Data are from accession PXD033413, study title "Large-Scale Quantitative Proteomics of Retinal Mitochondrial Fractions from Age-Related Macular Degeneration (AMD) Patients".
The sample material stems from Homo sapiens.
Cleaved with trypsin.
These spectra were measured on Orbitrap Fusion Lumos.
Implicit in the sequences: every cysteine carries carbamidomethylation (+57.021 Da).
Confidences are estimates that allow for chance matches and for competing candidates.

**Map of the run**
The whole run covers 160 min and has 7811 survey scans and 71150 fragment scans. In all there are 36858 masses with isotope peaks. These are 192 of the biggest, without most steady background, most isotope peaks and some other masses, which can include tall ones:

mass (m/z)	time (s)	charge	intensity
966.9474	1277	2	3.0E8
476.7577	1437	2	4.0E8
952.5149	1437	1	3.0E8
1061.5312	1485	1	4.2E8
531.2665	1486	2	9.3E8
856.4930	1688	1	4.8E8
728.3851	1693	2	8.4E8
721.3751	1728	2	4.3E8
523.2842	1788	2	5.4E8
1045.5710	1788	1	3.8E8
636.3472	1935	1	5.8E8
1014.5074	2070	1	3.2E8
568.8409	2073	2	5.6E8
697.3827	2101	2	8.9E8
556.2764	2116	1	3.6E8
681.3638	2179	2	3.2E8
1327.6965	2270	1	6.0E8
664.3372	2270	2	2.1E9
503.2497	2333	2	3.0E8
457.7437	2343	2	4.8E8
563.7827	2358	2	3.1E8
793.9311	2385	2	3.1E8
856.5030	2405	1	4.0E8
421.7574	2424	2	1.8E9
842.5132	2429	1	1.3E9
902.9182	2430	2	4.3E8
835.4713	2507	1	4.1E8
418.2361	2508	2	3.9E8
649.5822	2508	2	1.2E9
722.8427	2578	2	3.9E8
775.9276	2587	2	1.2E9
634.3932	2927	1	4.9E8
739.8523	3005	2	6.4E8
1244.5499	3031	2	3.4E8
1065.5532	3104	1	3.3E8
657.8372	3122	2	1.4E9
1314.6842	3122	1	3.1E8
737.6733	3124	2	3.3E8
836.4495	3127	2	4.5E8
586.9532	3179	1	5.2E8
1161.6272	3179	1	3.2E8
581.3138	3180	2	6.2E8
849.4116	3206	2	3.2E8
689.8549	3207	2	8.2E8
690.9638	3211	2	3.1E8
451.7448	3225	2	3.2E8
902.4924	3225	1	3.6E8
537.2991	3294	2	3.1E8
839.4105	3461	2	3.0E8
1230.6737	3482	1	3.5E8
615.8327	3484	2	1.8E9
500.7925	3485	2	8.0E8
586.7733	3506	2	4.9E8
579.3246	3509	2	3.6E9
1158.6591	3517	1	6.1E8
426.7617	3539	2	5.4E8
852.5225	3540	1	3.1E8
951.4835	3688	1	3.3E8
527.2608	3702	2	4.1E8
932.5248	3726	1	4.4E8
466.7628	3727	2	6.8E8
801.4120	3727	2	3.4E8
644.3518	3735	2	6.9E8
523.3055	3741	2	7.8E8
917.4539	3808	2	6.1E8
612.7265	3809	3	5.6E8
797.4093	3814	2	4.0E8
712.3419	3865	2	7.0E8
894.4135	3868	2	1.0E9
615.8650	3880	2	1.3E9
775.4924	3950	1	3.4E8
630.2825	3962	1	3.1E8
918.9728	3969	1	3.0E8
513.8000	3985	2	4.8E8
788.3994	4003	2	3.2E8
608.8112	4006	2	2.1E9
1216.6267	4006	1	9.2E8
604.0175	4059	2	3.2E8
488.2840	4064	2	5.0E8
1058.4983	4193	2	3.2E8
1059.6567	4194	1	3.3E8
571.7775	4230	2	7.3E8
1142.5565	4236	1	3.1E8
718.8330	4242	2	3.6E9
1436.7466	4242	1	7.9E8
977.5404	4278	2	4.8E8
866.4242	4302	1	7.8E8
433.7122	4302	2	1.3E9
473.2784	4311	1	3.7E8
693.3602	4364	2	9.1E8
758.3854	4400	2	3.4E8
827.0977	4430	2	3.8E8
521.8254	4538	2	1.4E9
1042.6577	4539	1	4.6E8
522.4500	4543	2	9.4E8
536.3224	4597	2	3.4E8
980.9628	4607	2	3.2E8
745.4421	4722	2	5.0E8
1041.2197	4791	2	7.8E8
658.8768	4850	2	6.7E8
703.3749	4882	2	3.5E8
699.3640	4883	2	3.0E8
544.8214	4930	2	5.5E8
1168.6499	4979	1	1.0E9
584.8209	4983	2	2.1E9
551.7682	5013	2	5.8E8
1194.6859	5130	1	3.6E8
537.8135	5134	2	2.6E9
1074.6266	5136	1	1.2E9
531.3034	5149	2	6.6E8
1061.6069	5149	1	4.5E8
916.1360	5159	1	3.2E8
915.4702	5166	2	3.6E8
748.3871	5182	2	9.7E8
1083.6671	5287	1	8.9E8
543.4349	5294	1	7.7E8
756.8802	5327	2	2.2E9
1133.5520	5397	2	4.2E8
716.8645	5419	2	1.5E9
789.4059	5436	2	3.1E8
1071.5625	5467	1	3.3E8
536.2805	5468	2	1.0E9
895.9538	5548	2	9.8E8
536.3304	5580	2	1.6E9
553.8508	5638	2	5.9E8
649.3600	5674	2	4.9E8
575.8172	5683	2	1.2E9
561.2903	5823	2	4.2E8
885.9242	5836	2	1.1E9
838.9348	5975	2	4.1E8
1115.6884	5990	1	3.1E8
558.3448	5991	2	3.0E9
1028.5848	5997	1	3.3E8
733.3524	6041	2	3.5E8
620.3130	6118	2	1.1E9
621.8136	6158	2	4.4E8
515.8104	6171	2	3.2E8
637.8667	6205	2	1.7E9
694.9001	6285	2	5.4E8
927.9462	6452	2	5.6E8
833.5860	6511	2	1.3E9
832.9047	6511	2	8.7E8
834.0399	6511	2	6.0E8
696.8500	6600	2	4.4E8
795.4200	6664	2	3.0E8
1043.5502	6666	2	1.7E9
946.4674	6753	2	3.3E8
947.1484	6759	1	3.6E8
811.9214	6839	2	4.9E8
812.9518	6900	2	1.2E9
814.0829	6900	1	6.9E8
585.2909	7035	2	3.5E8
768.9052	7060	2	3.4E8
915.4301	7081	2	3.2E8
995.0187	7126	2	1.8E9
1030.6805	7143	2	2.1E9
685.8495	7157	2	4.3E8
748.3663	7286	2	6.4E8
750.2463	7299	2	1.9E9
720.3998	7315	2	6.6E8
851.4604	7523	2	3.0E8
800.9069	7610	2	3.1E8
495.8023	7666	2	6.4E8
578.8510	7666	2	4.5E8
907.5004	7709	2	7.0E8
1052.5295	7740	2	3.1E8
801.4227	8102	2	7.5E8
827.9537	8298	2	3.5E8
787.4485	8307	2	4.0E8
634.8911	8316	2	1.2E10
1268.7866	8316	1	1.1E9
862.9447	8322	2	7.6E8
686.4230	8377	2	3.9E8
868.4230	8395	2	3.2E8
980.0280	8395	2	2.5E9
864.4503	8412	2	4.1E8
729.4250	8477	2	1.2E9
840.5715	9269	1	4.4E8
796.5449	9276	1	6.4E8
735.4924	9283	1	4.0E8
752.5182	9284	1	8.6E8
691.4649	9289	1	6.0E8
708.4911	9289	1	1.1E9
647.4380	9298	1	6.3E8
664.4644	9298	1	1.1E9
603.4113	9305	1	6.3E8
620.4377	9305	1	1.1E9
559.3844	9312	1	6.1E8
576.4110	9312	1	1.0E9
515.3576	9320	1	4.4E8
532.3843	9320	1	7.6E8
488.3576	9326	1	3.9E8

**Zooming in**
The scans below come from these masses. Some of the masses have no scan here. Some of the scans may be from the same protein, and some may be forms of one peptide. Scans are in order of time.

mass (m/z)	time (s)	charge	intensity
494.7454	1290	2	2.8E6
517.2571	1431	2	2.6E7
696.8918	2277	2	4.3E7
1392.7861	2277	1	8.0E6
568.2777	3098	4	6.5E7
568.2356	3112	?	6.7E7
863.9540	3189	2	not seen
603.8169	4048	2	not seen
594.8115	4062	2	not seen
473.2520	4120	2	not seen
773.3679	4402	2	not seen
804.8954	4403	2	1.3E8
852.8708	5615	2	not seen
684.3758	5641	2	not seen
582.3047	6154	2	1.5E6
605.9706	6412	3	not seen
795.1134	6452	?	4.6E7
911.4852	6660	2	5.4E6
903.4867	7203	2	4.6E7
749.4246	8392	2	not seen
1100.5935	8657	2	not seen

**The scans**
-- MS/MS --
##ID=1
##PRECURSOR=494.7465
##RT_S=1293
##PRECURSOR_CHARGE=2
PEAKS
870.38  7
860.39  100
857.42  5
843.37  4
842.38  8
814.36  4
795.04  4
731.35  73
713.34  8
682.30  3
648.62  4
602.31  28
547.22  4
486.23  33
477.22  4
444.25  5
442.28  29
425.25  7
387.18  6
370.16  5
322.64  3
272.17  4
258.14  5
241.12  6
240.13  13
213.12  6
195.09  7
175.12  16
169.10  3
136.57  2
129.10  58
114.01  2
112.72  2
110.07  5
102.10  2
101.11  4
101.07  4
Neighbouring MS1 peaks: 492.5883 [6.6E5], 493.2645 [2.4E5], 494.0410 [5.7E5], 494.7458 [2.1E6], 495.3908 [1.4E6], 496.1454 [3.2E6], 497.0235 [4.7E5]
Hits:
* KEECPAVR | near certain, 99%
Protein: Protein disulfide-isomerase (P4HB, P07237)
Peaks accounted for: 175.12 is y1 +R | 442.28 is y4 +PAV | 602.31 is y5 +C | 731.35 is y6 +E | 860.39 is y7 +E | 258.14 is b2 +KE | 387.18 is b3 +E | 547.22 is b4 +C | 322.64 is b5 2+ +P | 425.25 is y4-NH3 | 713.34 is y6-H2O | 842.38 is y7-H2O | 843.37 is y7-NH3 | 240.13 is b2-H2O | 241.12 is b2-NH3 | 370.16 is b3-NH3 | 101.11 is a1 | 486.23 is precursor-NH3 2+ | 169.10 is internal PA

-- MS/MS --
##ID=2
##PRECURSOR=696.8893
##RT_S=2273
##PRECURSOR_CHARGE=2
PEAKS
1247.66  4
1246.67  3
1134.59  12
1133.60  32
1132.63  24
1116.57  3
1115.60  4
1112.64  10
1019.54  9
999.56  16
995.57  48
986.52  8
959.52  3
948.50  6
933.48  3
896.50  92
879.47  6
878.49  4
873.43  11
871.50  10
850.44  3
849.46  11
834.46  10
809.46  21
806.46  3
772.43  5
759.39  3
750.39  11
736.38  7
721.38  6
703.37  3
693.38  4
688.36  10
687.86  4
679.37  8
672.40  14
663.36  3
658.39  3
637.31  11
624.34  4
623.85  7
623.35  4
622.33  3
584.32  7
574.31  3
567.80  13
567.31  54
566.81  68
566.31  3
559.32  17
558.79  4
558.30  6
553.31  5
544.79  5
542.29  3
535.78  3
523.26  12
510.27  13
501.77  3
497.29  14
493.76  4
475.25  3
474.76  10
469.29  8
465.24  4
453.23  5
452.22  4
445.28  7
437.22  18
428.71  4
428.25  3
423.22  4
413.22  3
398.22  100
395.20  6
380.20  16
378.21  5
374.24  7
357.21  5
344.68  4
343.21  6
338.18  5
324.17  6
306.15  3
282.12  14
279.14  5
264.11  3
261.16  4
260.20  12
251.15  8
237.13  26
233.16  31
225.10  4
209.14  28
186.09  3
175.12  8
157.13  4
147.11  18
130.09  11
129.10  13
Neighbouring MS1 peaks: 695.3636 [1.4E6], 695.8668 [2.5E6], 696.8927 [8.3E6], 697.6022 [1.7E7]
Hits:
* FIHVSHLNANIK | near certain, 99%
Protein: NADH dehydrogenase [ubiquinone] 1 alpha subcomplex subunit 9, mitochondrial (NDUFA9, Q16795)
Peaks accounted for: 147.11 is y1 +K | 260.20 is y2 +I | 374.24 is y3 +N | 445.28 is y4 +A | 559.32 is y5 +N | 672.40 is y6 +L | 809.46 is y7 +H | 896.50 is y8 +S | 995.57 is y9 +V | 1132.63 is y10 +H | 566.81 is y10 2+ | 623.35 is y11 2+ +I | 261.16 is b2 +FI | 398.22 is b3 +H | 497.29 is b4 +V | 584.32 is b5 +S | 721.38 is b6 +H | 834.46 is b7 +L | 948.50 is b8 +N | 474.76 is b8 2+ | 1019.54 is b9 +A | 510.27 is b9 2+ | 1246.67 is b11 +NI | 623.85 is b11 2+ | 129.10 is y1-H2O | 130.09 is y1-NH3 | 357.21 is y3-NH3 | 428.25 is y4-NH3 | 542.29 is y5-NH3 | 878.49 is y8-H2O | 879.47 is y8-NH3 | 1115.60 is y10-NH3 | 558.30 is y10-NH3 2+ | 380.20 is b3-H2O | 566.31 is b5-H2O | 703.37 is b6-H2O | 501.77 is b9-NH3 2+ | 1116.57 is b10-NH3 | 558.79 is b10-NH3 2+ | 233.16 is a2 | 469.29 is a4 | 693.38 is a6 | 806.46 is a7 | 186.09 is internal NA | 209.14 is internal HV-CO | 225.10 is internal SH | 237.13 is internal HV | 251.15 is internal IH | 306.15 is internal HVS-H2O | 324.17 is internal HVS | 338.18 is internal SHL | 413.22 is internal LNAN
Likely interfering peptide: SGHLQVNTTLPAR/2 at m/z 697.38, with 175.12 is y1 | 282.12 is b3 | 343.21 is y3 | 395.20 is b4 | 523.26 is b5 | 658.39 is y6 | 736.38 is b7 | 772.43 is y7 | 871.50 is y8 | 999.56 is y9 | 1112.64 is y10

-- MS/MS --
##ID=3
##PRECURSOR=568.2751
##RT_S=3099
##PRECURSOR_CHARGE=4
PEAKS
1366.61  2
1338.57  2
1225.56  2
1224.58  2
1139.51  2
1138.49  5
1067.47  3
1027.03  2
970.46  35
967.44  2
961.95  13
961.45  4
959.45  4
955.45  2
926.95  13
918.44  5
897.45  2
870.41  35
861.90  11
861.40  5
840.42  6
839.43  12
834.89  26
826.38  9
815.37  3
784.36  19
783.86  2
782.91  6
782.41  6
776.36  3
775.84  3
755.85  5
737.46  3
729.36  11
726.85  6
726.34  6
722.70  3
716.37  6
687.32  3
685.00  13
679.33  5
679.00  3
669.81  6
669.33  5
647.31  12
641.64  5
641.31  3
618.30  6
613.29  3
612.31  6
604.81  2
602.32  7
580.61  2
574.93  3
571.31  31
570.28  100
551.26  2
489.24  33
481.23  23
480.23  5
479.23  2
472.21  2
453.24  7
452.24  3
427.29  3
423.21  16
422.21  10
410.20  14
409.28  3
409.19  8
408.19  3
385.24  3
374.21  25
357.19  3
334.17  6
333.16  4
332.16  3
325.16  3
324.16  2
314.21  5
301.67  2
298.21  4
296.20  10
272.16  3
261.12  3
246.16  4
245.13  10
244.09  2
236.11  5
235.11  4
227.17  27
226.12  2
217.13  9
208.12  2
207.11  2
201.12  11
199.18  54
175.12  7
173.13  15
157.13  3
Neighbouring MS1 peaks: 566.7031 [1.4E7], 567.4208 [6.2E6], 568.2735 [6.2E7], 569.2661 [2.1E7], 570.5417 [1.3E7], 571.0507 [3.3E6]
Hits: no confident match

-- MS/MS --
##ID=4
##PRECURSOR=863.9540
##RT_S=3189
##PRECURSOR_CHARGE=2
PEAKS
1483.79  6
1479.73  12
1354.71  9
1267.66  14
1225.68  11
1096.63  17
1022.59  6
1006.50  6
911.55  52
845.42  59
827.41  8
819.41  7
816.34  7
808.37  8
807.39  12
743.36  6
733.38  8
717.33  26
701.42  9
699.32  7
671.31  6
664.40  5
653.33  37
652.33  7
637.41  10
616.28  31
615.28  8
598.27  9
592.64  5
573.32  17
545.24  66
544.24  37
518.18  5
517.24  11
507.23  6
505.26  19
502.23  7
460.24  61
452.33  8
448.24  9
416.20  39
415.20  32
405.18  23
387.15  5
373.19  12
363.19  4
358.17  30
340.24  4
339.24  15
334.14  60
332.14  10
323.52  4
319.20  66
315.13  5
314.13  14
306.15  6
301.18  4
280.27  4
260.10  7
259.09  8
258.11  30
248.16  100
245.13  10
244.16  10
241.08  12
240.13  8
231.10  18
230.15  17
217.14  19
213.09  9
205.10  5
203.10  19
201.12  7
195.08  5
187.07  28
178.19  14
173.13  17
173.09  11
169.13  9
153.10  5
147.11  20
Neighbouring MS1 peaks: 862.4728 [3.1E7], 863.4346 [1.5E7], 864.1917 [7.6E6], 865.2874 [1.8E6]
Hits:
* IMQEEGQPLKLPDTK | near certain, 99%
Protein: PAT complex subunit CCDC47 (CCDC47, Q96A33)
Peaks accounted for: 147.11 is y1 +K | 248.16 is y2 +T | 363.19 is y3 +D | 460.24 is y4 +P | 573.32 is y5 +L | 701.42 is y6 +K | 911.55 is y8 +PL | 1096.63 is y10 +GQ | 1225.68 is y11 +E | 1354.71 is y12 +E | 245.13 is b2 +IM | 373.19 is b3 +Q | 502.23 is b4 +E | 816.34 is b7 +EGQ | 1267.66 is b11 | 1479.73 is b13 +PD | 230.15 is y2-H2O | 1022.59 is y9-NH3 | 733.38 is y13-NH3 2+ | 217.14 is a2 | 314.13 is internal PDT | 339.24 is internal PLK | 387.15 is internal QEE | 664.40 is internal PLKLPD

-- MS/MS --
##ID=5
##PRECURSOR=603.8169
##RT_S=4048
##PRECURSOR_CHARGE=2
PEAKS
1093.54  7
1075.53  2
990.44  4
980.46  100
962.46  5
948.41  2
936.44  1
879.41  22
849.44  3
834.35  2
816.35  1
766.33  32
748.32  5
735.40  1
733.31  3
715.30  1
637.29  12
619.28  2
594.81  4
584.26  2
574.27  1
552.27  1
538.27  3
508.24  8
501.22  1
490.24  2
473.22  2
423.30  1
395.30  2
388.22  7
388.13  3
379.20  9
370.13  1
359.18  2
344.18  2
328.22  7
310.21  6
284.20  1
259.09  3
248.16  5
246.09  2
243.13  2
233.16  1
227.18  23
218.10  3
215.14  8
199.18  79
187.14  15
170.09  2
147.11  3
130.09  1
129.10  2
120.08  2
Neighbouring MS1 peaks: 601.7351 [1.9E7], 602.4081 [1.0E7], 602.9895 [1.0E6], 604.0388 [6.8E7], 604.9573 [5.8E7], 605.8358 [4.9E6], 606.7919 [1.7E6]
Hits:
* LITLEEEMTK | near certain, 99%
Protein: Protein disulfide-isomerase (P4HB, P07237)
Peaks accounted for: 147.11 is y1 +K | 248.16 is y2 +T | 379.20 is y3 +M | 508.24 is y4 +E | 637.29 is y5 +E | 766.33 is y6 +E | 879.41 is y7 +L | 980.46 is y8 +T | 1093.54 is y9 +I | 227.18 is b2 +LI | 328.22 is b3 +T | 129.10 is y1-H2O | 130.09 is y1-NH3 | 490.24 is y4-H2O | 619.28 is y5-H2O | 748.32 is y6-H2O | 1075.53 is y9-H2O | 538.27 is y9-H2O 2+ | 310.21 is b3-H2O | 423.30 is b4-H2O | 199.18 is a2 | 594.81 is precursor-H2O 2+ | 187.14 is internal IT-CO | 215.14 is internal IT | 243.13 is internal LE | 259.09 is internal EE | 344.18 is internal TLE | 370.13 is internal EEE-H2O | 388.13 is internal EEE | 473.22 is internal TLEE | 501.22 is internal LEEE

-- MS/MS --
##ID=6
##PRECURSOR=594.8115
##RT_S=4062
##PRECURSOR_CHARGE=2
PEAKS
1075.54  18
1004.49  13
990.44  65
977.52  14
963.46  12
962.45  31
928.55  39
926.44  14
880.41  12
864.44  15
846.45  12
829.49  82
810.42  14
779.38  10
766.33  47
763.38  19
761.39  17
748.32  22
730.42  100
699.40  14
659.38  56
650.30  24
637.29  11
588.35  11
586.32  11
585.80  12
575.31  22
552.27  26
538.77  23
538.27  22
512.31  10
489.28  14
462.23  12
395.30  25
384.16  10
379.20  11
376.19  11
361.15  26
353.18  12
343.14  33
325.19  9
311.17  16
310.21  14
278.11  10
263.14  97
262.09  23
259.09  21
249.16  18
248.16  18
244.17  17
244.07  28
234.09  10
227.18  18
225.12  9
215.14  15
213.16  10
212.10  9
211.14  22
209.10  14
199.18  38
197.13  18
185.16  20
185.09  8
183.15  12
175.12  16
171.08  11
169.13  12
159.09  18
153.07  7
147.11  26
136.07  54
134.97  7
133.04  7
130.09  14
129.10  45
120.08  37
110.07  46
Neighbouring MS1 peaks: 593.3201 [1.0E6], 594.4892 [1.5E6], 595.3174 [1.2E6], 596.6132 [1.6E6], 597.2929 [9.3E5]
Relative to scan 5, the neutral mass is about 18.01 Da lighter. The peaks in common include that scan's b2, y1, y2, y3 and y6. Moved by the same mass: scan 5's b3 to 310.21, y8 to 962.45, y9 to 1075.54.
Hits:
* LIT(-h2o)LEEEMTK | very likely, 85%
Protein: Protein disulfide-isomerase (P4HB, P07237)
Peaks accounted for: 147.11 is y1 +K | 248.16 is y2 +T | 379.20 is y3 +M | 766.33 is y6 +EEE | 962.45 is y8 +T(-h2o)L | 1075.54 is y9 +I | 538.27 is y9 2+ | 227.18 is b2 +LI | 310.21 is b3 +T(-h2o) | 810.42 is b7 | 129.10 is y1-H2O | 130.09 is y1-NH3 | 748.32 is y6-H2O | 199.18 is a2 | 585.80 is precursor-H2O 2+ | 538.77 is y9 2+ M+1

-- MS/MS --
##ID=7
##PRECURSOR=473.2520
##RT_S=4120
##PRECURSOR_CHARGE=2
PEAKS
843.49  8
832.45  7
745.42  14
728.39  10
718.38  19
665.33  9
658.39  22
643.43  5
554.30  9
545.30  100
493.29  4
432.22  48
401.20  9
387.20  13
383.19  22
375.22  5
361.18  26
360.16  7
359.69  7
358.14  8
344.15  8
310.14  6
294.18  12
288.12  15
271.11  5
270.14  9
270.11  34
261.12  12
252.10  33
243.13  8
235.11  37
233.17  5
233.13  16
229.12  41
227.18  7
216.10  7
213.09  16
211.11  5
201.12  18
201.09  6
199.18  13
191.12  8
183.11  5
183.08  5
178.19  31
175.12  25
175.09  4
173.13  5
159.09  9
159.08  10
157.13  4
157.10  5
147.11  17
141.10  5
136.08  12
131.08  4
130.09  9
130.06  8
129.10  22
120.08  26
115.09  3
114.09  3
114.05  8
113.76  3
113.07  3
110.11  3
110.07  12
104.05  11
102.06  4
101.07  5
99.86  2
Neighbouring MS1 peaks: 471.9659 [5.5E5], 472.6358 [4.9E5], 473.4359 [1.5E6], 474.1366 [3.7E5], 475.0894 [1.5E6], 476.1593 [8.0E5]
Hits:
* (ac)-ASSLLAGER | near certain, 99%
Protein: Vacuolar ATPase assembly protein VMA12 (VMA12, Q8N511)
Peaks accounted for: 175.12 is y1 +R | 361.18 is y3 +GE | 432.22 is y4 +A | 545.30 is y5 +L | 658.39 is y6 +L | 745.42 is y7 +S | 832.45 is y8 +S | 114.05 is b1 +(ac)-A | 201.09 is b2 +S | 288.12 is b3 +S | 401.20 is b4 +L | 344.15 is y3-NH3 | 728.39 is y7-NH3 | 183.08 is b2-H2O | 270.11 is b3-H2O | 383.19 is b4-H2O | 102.06 is imm. E

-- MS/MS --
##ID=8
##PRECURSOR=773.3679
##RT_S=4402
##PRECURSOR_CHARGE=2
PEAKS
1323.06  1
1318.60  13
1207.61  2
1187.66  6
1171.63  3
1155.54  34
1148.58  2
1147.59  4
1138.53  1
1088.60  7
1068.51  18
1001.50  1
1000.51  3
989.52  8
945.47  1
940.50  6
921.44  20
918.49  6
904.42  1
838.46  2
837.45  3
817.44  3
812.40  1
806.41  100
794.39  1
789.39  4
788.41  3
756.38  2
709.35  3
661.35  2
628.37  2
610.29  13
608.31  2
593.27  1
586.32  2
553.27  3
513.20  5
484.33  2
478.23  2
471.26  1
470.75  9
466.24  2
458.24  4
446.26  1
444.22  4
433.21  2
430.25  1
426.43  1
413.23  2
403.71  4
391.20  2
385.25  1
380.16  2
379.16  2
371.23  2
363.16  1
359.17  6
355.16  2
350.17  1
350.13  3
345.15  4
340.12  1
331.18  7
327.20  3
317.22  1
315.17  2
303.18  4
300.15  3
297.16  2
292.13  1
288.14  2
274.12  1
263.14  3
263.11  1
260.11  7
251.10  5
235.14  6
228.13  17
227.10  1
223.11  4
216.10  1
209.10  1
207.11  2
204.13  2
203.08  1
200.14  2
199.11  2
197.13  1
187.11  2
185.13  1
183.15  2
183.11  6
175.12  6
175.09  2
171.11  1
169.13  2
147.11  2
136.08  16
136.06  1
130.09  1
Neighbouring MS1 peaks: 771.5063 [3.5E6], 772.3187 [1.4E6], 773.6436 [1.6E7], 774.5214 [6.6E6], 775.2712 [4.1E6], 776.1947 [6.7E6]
Hits:
* GAVYSFDPVGSYQR | near certain, 99%
Protein: Proteasome subunit beta type-1 (PSMB1, P20618)
Peaks accounted for: 175.12 is y1 +R | 303.18 is y2 +Q | 466.24 is y3 +Y | 553.27 is y4 +S | 610.29 is y5 +G | 709.35 is y6 +V | 806.41 is y7 +P | 403.71 is y7 2+ | 921.44 is y8 +D | 1068.51 is y9 +F | 1155.54 is y10 +S | 1318.60 is y11 +Y | 228.13 is b3 +GAV | 391.20 is b4 +Y | 478.23 is b5 +S | 593.27 is y5-NH3 | 789.39 is y7-NH3 | 904.42 is y8-NH3 | 200.14 is a3 | 169.13 is internal PV-CO | 171.11 is internal AV | 197.13 is internal PV | 223.11 is internal YS-CO | 235.14 is internal VY-CO | 251.10 is internal YS | 263.14 is internal VY | 292.13 is internal YQ | 350.13 is internal SFD | 379.16 is internal SYQ | 513.20 is internal YSFD | 136.08 is imm. Y

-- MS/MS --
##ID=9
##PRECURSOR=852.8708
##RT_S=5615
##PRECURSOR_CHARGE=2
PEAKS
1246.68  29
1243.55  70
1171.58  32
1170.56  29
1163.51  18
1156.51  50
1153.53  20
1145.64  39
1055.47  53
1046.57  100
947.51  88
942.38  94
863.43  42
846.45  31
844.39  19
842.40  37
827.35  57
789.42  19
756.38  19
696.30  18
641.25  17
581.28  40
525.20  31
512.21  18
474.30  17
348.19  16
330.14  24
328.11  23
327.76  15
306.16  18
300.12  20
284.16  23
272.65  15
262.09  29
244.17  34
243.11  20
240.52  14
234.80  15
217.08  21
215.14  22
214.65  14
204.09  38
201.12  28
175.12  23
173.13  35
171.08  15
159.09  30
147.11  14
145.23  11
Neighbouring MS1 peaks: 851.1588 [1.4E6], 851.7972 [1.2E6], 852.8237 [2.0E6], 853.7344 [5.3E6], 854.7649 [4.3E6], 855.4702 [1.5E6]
Hits:
* LSTCSTLDMDQFMR | near certain, 99%
Protein: Transforming growth factor beta-2 proprotein (TGFB2, P61812)
Peaks accounted for: 175.12 is y1 +R | 306.16 is y2 +M | 581.28 is y4 +QF | 696.30 is y5 +D | 827.35 is y6 +M | 942.38 is y7 +D | 1055.47 is y8 +L | 1156.51 is y9 +T | 1243.55 is y10 +S | 201.12 is b2 +LS | 284.16 is b3-H2O | 173.13 is a2

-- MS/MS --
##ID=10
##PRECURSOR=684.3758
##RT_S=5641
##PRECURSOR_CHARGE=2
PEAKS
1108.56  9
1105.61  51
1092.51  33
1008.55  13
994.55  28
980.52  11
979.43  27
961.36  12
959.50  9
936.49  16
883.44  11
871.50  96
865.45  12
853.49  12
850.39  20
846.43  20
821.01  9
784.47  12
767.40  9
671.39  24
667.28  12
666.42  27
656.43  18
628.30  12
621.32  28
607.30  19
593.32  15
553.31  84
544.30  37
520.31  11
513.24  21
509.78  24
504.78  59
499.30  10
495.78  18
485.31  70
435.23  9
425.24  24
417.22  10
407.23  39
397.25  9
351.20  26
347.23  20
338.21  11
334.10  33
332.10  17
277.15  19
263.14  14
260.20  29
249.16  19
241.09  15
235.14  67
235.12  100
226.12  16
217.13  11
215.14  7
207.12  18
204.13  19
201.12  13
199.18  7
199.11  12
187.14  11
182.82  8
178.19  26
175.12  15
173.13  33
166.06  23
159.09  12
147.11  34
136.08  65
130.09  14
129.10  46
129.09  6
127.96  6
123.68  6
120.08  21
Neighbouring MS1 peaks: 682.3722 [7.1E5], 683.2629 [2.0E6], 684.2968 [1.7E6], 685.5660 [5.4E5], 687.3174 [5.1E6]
Hits: none found

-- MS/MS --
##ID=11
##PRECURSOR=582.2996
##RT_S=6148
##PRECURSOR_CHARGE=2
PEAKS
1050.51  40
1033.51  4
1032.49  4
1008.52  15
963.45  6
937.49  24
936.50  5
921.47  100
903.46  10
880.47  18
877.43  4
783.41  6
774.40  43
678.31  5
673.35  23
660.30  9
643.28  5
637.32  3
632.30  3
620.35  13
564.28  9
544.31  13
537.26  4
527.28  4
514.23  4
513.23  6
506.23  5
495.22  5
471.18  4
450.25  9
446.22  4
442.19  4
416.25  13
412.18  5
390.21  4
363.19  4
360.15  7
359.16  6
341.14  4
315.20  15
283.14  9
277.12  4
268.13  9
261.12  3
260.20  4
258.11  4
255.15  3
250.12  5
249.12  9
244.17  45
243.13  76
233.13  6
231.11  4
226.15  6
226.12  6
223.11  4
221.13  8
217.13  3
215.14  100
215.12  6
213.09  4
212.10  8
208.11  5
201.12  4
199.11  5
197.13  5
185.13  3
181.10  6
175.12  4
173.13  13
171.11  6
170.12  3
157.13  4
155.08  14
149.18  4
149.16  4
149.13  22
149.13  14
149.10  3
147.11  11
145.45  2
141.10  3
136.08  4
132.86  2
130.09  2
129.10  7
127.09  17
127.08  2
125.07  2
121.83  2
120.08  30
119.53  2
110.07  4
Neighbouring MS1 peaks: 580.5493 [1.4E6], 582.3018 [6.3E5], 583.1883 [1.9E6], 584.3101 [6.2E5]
Hits:
* IEFTEQTAPK | near certain, 99%
Protein: Protein disulfide-isomerase (P4HB, P07237)
Peaks accounted for: 147.11 is y1 +K | 244.17 is y2 +P | 315.20 is y3 +A | 416.25 is y4 +T | 544.31 is y5 +Q | 673.35 is y6 +E | 774.40 is y7 +T | 921.47 is y8 +F | 1050.51 is y9 +E | 243.13 is b2 +IE | 390.21 is b3 +F | 129.10 is y1-H2O | 130.09 is y1-NH3 | 226.15 is y2-H2O | 527.28 is y5-NH3 | 903.46 is y8-H2O | 1032.49 is y9-H2O | 215.14 is a2 | 221.13 is internal FT-CO | 231.11 is internal FT-H2O | 249.12 is internal FT | 258.11 is internal EQ | 277.12 is internal EF | 341.14 is internal TEQ-H2O | 359.16 is internal TEQ | 506.23 is internal FTEQ | 120.08 is imm. F

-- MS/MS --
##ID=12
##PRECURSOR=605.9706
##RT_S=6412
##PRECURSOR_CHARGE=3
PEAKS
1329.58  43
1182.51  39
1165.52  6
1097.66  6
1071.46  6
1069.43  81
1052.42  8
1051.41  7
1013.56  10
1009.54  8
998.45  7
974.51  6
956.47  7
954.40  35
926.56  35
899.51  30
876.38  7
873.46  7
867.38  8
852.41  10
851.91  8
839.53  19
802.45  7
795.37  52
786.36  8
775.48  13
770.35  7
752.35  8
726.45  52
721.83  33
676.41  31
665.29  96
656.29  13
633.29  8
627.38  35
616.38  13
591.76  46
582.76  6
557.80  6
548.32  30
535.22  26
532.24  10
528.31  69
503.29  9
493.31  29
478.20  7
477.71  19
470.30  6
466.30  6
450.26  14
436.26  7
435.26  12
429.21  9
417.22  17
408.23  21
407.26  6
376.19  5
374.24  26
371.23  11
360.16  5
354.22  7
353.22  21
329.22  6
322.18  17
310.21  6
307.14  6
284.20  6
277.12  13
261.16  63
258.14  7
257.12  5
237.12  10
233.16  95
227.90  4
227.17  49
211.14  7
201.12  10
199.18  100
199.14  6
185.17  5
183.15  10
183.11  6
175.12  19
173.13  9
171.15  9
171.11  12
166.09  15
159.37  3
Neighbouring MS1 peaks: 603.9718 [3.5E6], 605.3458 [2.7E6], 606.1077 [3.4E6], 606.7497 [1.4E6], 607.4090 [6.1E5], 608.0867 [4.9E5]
Hits:
* ILFIFIDSD(-h2o)HTDNQR | likely, 75%
* ILFIFIDS(-h2o)DHTDNQR | long shot, 15%
The peaks do not settle the modification site.
Protein: Protein disulfide-isomerase (P4HB, P07237)
Fragments explained for the first candidate: 175.12 is y1 +R | 417.22 is y3 +NQ | 633.29 is y5 +TD | 770.35 is y6 +H | 954.40 is y8 +SD(-h2o) | 477.71 is y8 2+ | 1069.43 is y9 +D | 535.22 is y9 2+ | 1182.51 is y10 +I | 591.76 is y10 2+ | 1329.58 is y11 +F | 665.29 is y11 2+ | 721.83 is y12 2+ +I | 795.37 is y13 2+ +F | 851.91 is y14 2+ +L | 227.17 is b2 +IL | 374.24 is b3 +F | 752.35 is y6-H2O | 1051.41 is y9-H2O | 582.76 is y10-H2O 2+ | 656.29 is y11-H2O 2+ | 786.36 is y13-H2O 2+ | 199.18 is a2 | 233.16 is internal LF-CO | 261.16 is internal LF | 376.19 is internal FID | 408.23 is internal FIF | 852.41 is y14 2+ M+1 | 1052.42 is y9-H2O M+1

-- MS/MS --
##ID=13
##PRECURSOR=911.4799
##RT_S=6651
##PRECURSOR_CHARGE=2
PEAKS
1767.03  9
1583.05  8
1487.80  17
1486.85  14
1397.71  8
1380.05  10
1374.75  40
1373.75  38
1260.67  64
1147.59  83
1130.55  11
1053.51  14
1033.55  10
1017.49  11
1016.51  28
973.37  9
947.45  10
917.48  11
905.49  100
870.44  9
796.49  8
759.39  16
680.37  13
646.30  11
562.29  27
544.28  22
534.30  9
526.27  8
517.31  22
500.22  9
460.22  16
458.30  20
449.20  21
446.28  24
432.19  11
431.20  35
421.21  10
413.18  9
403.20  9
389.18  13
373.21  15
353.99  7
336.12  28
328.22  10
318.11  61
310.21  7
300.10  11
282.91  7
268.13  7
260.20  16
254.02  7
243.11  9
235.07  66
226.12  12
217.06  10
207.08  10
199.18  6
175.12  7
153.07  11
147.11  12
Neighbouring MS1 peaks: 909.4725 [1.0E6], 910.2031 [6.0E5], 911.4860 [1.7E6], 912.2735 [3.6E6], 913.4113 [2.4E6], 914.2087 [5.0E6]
Hits:
* M(ox)STLLINQPQYAWLK | near certain, 99%
Protein: Alpha-aminoadipic semialdehyde dehydrogenase (ALDH7A1, P49419)
Peaks accounted for: 147.11 is y1 +K | 260.20 is y2 +L | 446.28 is y3 +W | 517.31 is y4 +A | 680.37 is y5 +Y | 905.49 is y7 +PQ | 1033.55 is y8 +Q | 1147.59 is y9 +N | 1260.67 is y10 +I | 1373.75 is y11 +L | 1486.85 is y12 +L | 235.07 is b2 +M(ox)S | 336.12 is b3 +T | 449.20 is b4 +L | 562.29 is b5 +L | 917.48 is b8 +INQ | 1016.51 is y8-NH3 | 1130.55 is y9-NH3 | 217.06 is b2-H2O | 318.11 is b3-H2O | 431.20 is b4-H2O | 544.28 is b5-H2O | 207.08 is a2 | 226.12 is internal QP | 243.11 is internal NQ | 328.22 is internal TLL | 389.18 is internal PQY | 460.22 is internal PQYA | 646.30 is internal PQYAW | 759.39 is internal PQYAWL | 1374.75 is y11 M+1

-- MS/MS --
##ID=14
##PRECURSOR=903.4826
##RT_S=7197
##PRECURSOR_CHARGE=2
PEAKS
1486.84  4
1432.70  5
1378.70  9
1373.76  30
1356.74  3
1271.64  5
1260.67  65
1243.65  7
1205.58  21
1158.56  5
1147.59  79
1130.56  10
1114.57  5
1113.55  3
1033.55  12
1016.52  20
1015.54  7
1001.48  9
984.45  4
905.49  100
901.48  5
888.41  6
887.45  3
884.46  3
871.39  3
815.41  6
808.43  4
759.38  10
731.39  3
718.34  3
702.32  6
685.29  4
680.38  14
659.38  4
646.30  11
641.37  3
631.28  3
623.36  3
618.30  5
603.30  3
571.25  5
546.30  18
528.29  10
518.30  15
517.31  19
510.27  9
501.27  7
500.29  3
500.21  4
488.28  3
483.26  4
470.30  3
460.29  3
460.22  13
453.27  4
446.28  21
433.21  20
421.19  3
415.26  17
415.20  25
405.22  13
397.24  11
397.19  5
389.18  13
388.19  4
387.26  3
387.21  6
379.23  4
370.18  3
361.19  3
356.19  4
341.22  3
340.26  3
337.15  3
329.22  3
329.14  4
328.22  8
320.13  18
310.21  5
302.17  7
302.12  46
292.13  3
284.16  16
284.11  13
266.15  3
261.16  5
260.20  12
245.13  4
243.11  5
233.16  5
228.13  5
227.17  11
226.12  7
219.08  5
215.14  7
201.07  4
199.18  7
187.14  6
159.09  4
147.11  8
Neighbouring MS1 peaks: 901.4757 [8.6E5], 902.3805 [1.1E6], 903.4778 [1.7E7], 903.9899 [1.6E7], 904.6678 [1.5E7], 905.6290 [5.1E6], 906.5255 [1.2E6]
Relative to scan 13, the neutral mass is about 15.99 Da lighter. The peaks in common include scan 13's y4, y5, y7, y8, y9, y10, y11 and y12. Shifted by that mass: that scan's b2 to 219.08, b3 to 320.13, b4 to 433.21, b5 to 546.30, b8 to 901.48.
Hits:
* MSTLLINQPQYAWLK | near certain, 99%
Protein: Alpha-aminoadipic semialdehyde dehydrogenase (ALDH7A1, P49419)
Peaks accounted for: 147.11 is y1 +K | 260.20 is y2 +L | 446.28 is y3 +W | 517.31 is y4 +A | 680.38 is y5 +Y | 808.43 is y6 +Q | 905.49 is y7 +P | 1033.55 is y8 +Q | 1147.59 is y9 +N | 1260.67 is y10 +I | 1373.76 is y11 +L | 1486.84 is y12 +L | 219.08 is b2 +MS | 320.13 is b3 +T | 433.21 is b4 +L | 546.30 is b5 +L | 659.38 is b6 +I | 901.48 is b8 +NQ | 500.29 is y4-NH3 | 1016.52 is y8-NH3 | 1130.56 is y9-NH3 | 1243.65 is y10-NH3 | 1356.74 is y11-NH3 | 201.07 is b2-H2O | 302.12 is b3-H2O | 415.20 is b4-H2O | 528.29 is b5-H2O | 641.37 is b6-H2O | 884.46 is b8-NH3 | 1271.64 is b11-H2O | 292.13 is a3 | 405.22 is a4 | 518.30 is a5 | 187.14 is internal TL-CO | 199.18 is internal LL-CO | 215.14 is internal TL | 226.12 is internal QP | 227.17 is internal LL | 228.13 is internal IN | 243.11 is internal NQ | 284.16 is internal STL-H2O | 302.17 is internal STL | 310.21 is internal TLL-H2O | 328.22 is internal TLL | 340.26 is internal LLI | 341.22 is internal LIN | 356.19 is internal INQ | 389.18 is internal PQY | 415.26 is internal STLL | 421.19 is internal YAW | 460.22 is internal PQYA | 646.30 is internal PQYAW | 759.38 is internal PQYAWL | 159.09 is imm. W

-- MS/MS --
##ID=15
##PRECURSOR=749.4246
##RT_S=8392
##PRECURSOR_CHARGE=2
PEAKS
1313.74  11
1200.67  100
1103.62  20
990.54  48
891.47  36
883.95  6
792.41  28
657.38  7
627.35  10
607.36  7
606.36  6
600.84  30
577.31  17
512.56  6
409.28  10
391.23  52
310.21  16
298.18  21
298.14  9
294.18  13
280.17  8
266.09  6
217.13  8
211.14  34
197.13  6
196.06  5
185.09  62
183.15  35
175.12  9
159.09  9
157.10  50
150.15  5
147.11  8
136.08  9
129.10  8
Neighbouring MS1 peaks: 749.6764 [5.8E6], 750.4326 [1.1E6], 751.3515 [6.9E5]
Hits:
* SPLPLVVNTWPFK | near certain, 99%
Protein: N(4)-(beta-N-acetylglucosaminyl)-L-asparaginase (AGA, P20933)
Peaks accounted for: 147.11 is y1 +K | 294.18 is y2 +F | 391.23 is y3 +P | 577.31 is y4 +W | 891.47 is y7 +VNT | 990.54 is y8 +V | 1103.62 is y9 +L | 1200.67 is y10 +P | 600.84 is y10 2+ | 657.38 is y11 2+ +L | 185.09 is b2 +SP | 298.18 is b3 +L | 129.10 is y1-H2O | 280.17 is b3-H2O | 157.10 is a2 | 183.15 is internal PL-CO | 211.14 is internal PL | 310.21 is internal PLV | 159.09 is imm. W

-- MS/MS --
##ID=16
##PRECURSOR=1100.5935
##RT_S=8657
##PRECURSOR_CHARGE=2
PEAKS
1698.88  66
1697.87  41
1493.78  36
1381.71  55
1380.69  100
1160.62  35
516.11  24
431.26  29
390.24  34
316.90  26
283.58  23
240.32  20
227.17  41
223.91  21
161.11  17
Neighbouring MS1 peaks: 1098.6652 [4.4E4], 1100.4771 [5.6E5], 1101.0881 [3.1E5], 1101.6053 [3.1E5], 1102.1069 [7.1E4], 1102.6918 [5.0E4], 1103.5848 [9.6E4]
Hits:
* LLYIGFLGYCSGLIDNLIR | very likely, 90%
Protein: NADH dehydrogenase [ubiquinone] 1 subunit C2 (NDUFC2, O95298) (or a close relative)
Peaks accounted for: 1160.62 is y10 | 1380.69 is y12 +GY | 1493.78 is y13 +L | 1697.87 is y15 +GF | 227.17 is b2 +LL | 390.24 is b3 +Y | 431.26 is internal IGFL | 1698.88 is y15 M+1

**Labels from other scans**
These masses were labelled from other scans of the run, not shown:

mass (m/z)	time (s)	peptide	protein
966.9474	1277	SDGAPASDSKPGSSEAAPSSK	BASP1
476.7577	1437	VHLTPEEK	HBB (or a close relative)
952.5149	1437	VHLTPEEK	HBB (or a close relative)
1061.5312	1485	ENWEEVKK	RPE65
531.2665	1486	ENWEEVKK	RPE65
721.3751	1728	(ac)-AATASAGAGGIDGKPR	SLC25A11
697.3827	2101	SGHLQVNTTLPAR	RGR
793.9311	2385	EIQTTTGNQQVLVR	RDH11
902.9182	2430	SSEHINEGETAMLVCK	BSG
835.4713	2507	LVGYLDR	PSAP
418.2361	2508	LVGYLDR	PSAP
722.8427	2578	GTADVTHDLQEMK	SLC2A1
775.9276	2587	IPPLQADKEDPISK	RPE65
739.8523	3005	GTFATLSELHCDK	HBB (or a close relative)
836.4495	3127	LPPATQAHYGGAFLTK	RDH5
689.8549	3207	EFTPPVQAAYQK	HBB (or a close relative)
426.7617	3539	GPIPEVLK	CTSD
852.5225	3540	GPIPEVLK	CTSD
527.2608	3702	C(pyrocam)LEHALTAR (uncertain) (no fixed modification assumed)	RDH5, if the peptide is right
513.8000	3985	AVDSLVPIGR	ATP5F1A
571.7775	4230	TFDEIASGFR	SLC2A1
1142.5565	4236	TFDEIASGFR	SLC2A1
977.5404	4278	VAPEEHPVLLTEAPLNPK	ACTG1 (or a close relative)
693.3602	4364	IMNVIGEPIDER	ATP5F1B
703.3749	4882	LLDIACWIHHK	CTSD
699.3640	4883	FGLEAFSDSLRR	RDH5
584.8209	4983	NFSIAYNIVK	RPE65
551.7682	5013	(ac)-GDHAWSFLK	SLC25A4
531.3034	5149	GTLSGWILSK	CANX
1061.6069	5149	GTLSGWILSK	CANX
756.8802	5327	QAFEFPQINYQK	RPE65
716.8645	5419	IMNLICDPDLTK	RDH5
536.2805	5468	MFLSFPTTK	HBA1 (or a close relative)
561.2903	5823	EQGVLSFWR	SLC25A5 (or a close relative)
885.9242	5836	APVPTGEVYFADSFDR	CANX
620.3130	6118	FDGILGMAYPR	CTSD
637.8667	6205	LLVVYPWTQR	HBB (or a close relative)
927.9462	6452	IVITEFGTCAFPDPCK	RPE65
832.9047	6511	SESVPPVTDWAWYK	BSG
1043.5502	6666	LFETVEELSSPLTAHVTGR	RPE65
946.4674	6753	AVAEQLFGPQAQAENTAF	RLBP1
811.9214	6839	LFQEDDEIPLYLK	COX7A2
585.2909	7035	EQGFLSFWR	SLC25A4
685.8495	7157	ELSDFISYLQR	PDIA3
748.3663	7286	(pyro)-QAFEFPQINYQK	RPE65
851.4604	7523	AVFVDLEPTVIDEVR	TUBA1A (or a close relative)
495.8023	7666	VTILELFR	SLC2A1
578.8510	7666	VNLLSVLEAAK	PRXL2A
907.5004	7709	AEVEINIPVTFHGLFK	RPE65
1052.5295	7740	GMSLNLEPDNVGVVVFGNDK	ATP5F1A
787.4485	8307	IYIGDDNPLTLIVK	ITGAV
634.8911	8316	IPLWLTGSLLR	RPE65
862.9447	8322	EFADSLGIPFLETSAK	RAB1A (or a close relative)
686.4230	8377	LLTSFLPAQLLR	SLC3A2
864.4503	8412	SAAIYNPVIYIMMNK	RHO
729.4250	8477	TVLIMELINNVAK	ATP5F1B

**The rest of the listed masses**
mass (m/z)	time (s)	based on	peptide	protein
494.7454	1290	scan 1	KEECPAVR	P4HB
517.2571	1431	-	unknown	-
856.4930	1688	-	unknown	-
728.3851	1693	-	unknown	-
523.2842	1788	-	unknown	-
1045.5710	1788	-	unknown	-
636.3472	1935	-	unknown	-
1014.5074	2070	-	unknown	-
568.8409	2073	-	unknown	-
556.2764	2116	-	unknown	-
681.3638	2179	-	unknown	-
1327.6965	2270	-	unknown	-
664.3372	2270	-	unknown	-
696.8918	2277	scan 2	FIHVSHLNANIK	NDUFA9
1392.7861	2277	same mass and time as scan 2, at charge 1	FIHVSHLNANIK	NDUFA9
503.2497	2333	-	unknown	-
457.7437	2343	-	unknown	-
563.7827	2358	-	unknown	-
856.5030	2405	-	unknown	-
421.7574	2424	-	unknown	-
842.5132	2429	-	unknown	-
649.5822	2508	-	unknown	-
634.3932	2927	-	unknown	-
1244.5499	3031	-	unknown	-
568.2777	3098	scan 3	unknown	-
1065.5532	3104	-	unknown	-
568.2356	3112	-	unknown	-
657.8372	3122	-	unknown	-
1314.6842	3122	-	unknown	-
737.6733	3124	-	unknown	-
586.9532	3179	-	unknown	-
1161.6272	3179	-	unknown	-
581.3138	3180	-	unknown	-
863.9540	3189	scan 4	IMQEEGQPLKLPDTK	CCDC47
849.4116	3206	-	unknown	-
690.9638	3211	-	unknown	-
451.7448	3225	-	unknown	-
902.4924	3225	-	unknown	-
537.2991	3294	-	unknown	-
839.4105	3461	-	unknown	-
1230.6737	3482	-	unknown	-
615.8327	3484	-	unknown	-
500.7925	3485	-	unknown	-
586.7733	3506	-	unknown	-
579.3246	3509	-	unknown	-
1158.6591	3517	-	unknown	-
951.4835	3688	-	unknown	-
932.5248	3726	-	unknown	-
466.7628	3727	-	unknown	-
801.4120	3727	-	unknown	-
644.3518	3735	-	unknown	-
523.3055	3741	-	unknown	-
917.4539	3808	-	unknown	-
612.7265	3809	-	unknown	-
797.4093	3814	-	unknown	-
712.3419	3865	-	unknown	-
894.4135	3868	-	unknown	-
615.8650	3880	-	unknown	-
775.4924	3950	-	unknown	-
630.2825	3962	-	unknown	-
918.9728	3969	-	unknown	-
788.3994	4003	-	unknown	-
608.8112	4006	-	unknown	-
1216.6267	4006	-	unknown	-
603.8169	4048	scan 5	LITLEEEMTK	P4HB
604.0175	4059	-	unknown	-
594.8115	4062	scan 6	LIT(-h2o)LEEEMTK	P4HB
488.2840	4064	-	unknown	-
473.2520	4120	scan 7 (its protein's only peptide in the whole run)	(ac)-ASSLLAGER	VMA12 (rests on one peptide)
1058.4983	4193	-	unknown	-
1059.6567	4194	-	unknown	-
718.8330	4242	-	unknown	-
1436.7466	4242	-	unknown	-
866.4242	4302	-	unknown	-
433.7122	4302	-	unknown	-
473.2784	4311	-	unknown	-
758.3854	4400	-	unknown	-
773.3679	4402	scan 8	GAVYSFDPVGSYQR	PSMB1
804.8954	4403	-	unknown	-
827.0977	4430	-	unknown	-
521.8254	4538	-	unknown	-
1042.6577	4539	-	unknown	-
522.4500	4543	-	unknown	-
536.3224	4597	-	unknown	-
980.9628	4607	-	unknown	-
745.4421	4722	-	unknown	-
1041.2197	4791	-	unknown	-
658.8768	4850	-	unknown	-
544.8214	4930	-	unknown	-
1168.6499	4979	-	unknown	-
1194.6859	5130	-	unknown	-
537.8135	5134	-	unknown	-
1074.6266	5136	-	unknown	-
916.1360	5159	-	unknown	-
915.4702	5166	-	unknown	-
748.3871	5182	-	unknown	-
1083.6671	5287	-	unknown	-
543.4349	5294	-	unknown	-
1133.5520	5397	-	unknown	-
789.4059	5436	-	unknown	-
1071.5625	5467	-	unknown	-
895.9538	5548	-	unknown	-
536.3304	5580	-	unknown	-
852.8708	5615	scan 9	LSTCSTLDMDQFMR	TGFB2
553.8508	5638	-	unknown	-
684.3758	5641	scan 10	unknown	-
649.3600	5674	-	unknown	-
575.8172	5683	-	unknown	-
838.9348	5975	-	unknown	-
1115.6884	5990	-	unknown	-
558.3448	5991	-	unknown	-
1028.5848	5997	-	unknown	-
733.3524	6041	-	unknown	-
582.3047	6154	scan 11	IEFTEQTAPK	P4HB
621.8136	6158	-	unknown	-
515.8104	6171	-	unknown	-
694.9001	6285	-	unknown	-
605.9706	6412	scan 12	ILFIFIDSD(-h2o)HTDNQR (site uncertain)	P4HB
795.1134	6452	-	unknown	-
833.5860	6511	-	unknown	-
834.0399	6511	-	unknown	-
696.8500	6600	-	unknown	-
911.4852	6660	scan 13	M(ox)STLLINQPQYAWLK	ALDH7A1
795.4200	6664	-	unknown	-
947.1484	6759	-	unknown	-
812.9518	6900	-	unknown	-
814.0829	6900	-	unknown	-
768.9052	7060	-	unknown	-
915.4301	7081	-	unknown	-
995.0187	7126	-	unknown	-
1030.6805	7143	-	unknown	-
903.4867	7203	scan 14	MSTLLINQPQYAWLK	ALDH7A1
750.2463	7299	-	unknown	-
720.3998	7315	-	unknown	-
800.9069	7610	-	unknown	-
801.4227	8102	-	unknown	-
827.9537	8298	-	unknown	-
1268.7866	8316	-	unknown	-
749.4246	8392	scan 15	SPLPLVVNTWPFK	AGA
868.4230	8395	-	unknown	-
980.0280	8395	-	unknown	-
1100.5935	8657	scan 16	LLYIGFLGYCSGLIDNLIR	NDUFC2 (or a close relative)
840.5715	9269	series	probably a PEG-type polymer or detergent, one of a series with steps of C2H4O	-
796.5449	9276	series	probably a PEG-type polymer or detergent, one of a series with steps of C2H4O	-
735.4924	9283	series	probably a PEG-type polymer or detergent, one of a series with steps of C2H4O	-
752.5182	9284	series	probably a PEG-type polymer or detergent, one of a series with steps of C2H4O	-
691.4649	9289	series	probably a PEG-type polymer or detergent, one of a series with steps of C2H4O	-
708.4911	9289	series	probably a PEG-type polymer or detergent, one of a series with steps of C2H4O	-
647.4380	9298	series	probably a PEG-type polymer or detergent, one of a series with steps of C2H4O	-
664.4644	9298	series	probably a PEG-type polymer or detergent, one of a series with steps of C2H4O	-
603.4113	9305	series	probably a PEG-type polymer or detergent, one of a series with steps of C2H4O	-
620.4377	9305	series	probably a PEG-type polymer or detergent, one of a series with steps of C2H4O	-
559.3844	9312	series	probably a PEG-type polymer or detergent, one of a series with steps of C2H4O	-
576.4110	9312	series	probably a PEG-type polymer or detergent, one of a series with steps of C2H4O	-
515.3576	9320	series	probably a PEG-type polymer or detergent, one of a series with steps of C2H4O	-
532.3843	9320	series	probably a PEG-type polymer or detergent, one of a series with steps of C2H4O	-
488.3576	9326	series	probably a PEG-type polymer or detergent, one of a series with steps of C2H4O	-

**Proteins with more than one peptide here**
- Scans 1, 5, 6, 11 and 12: 4 peptides of Protein disulfide-isomerase (P4HB, P07237). These scans cover residues 238-247, 286-300 and 309-326 of its 508 residues.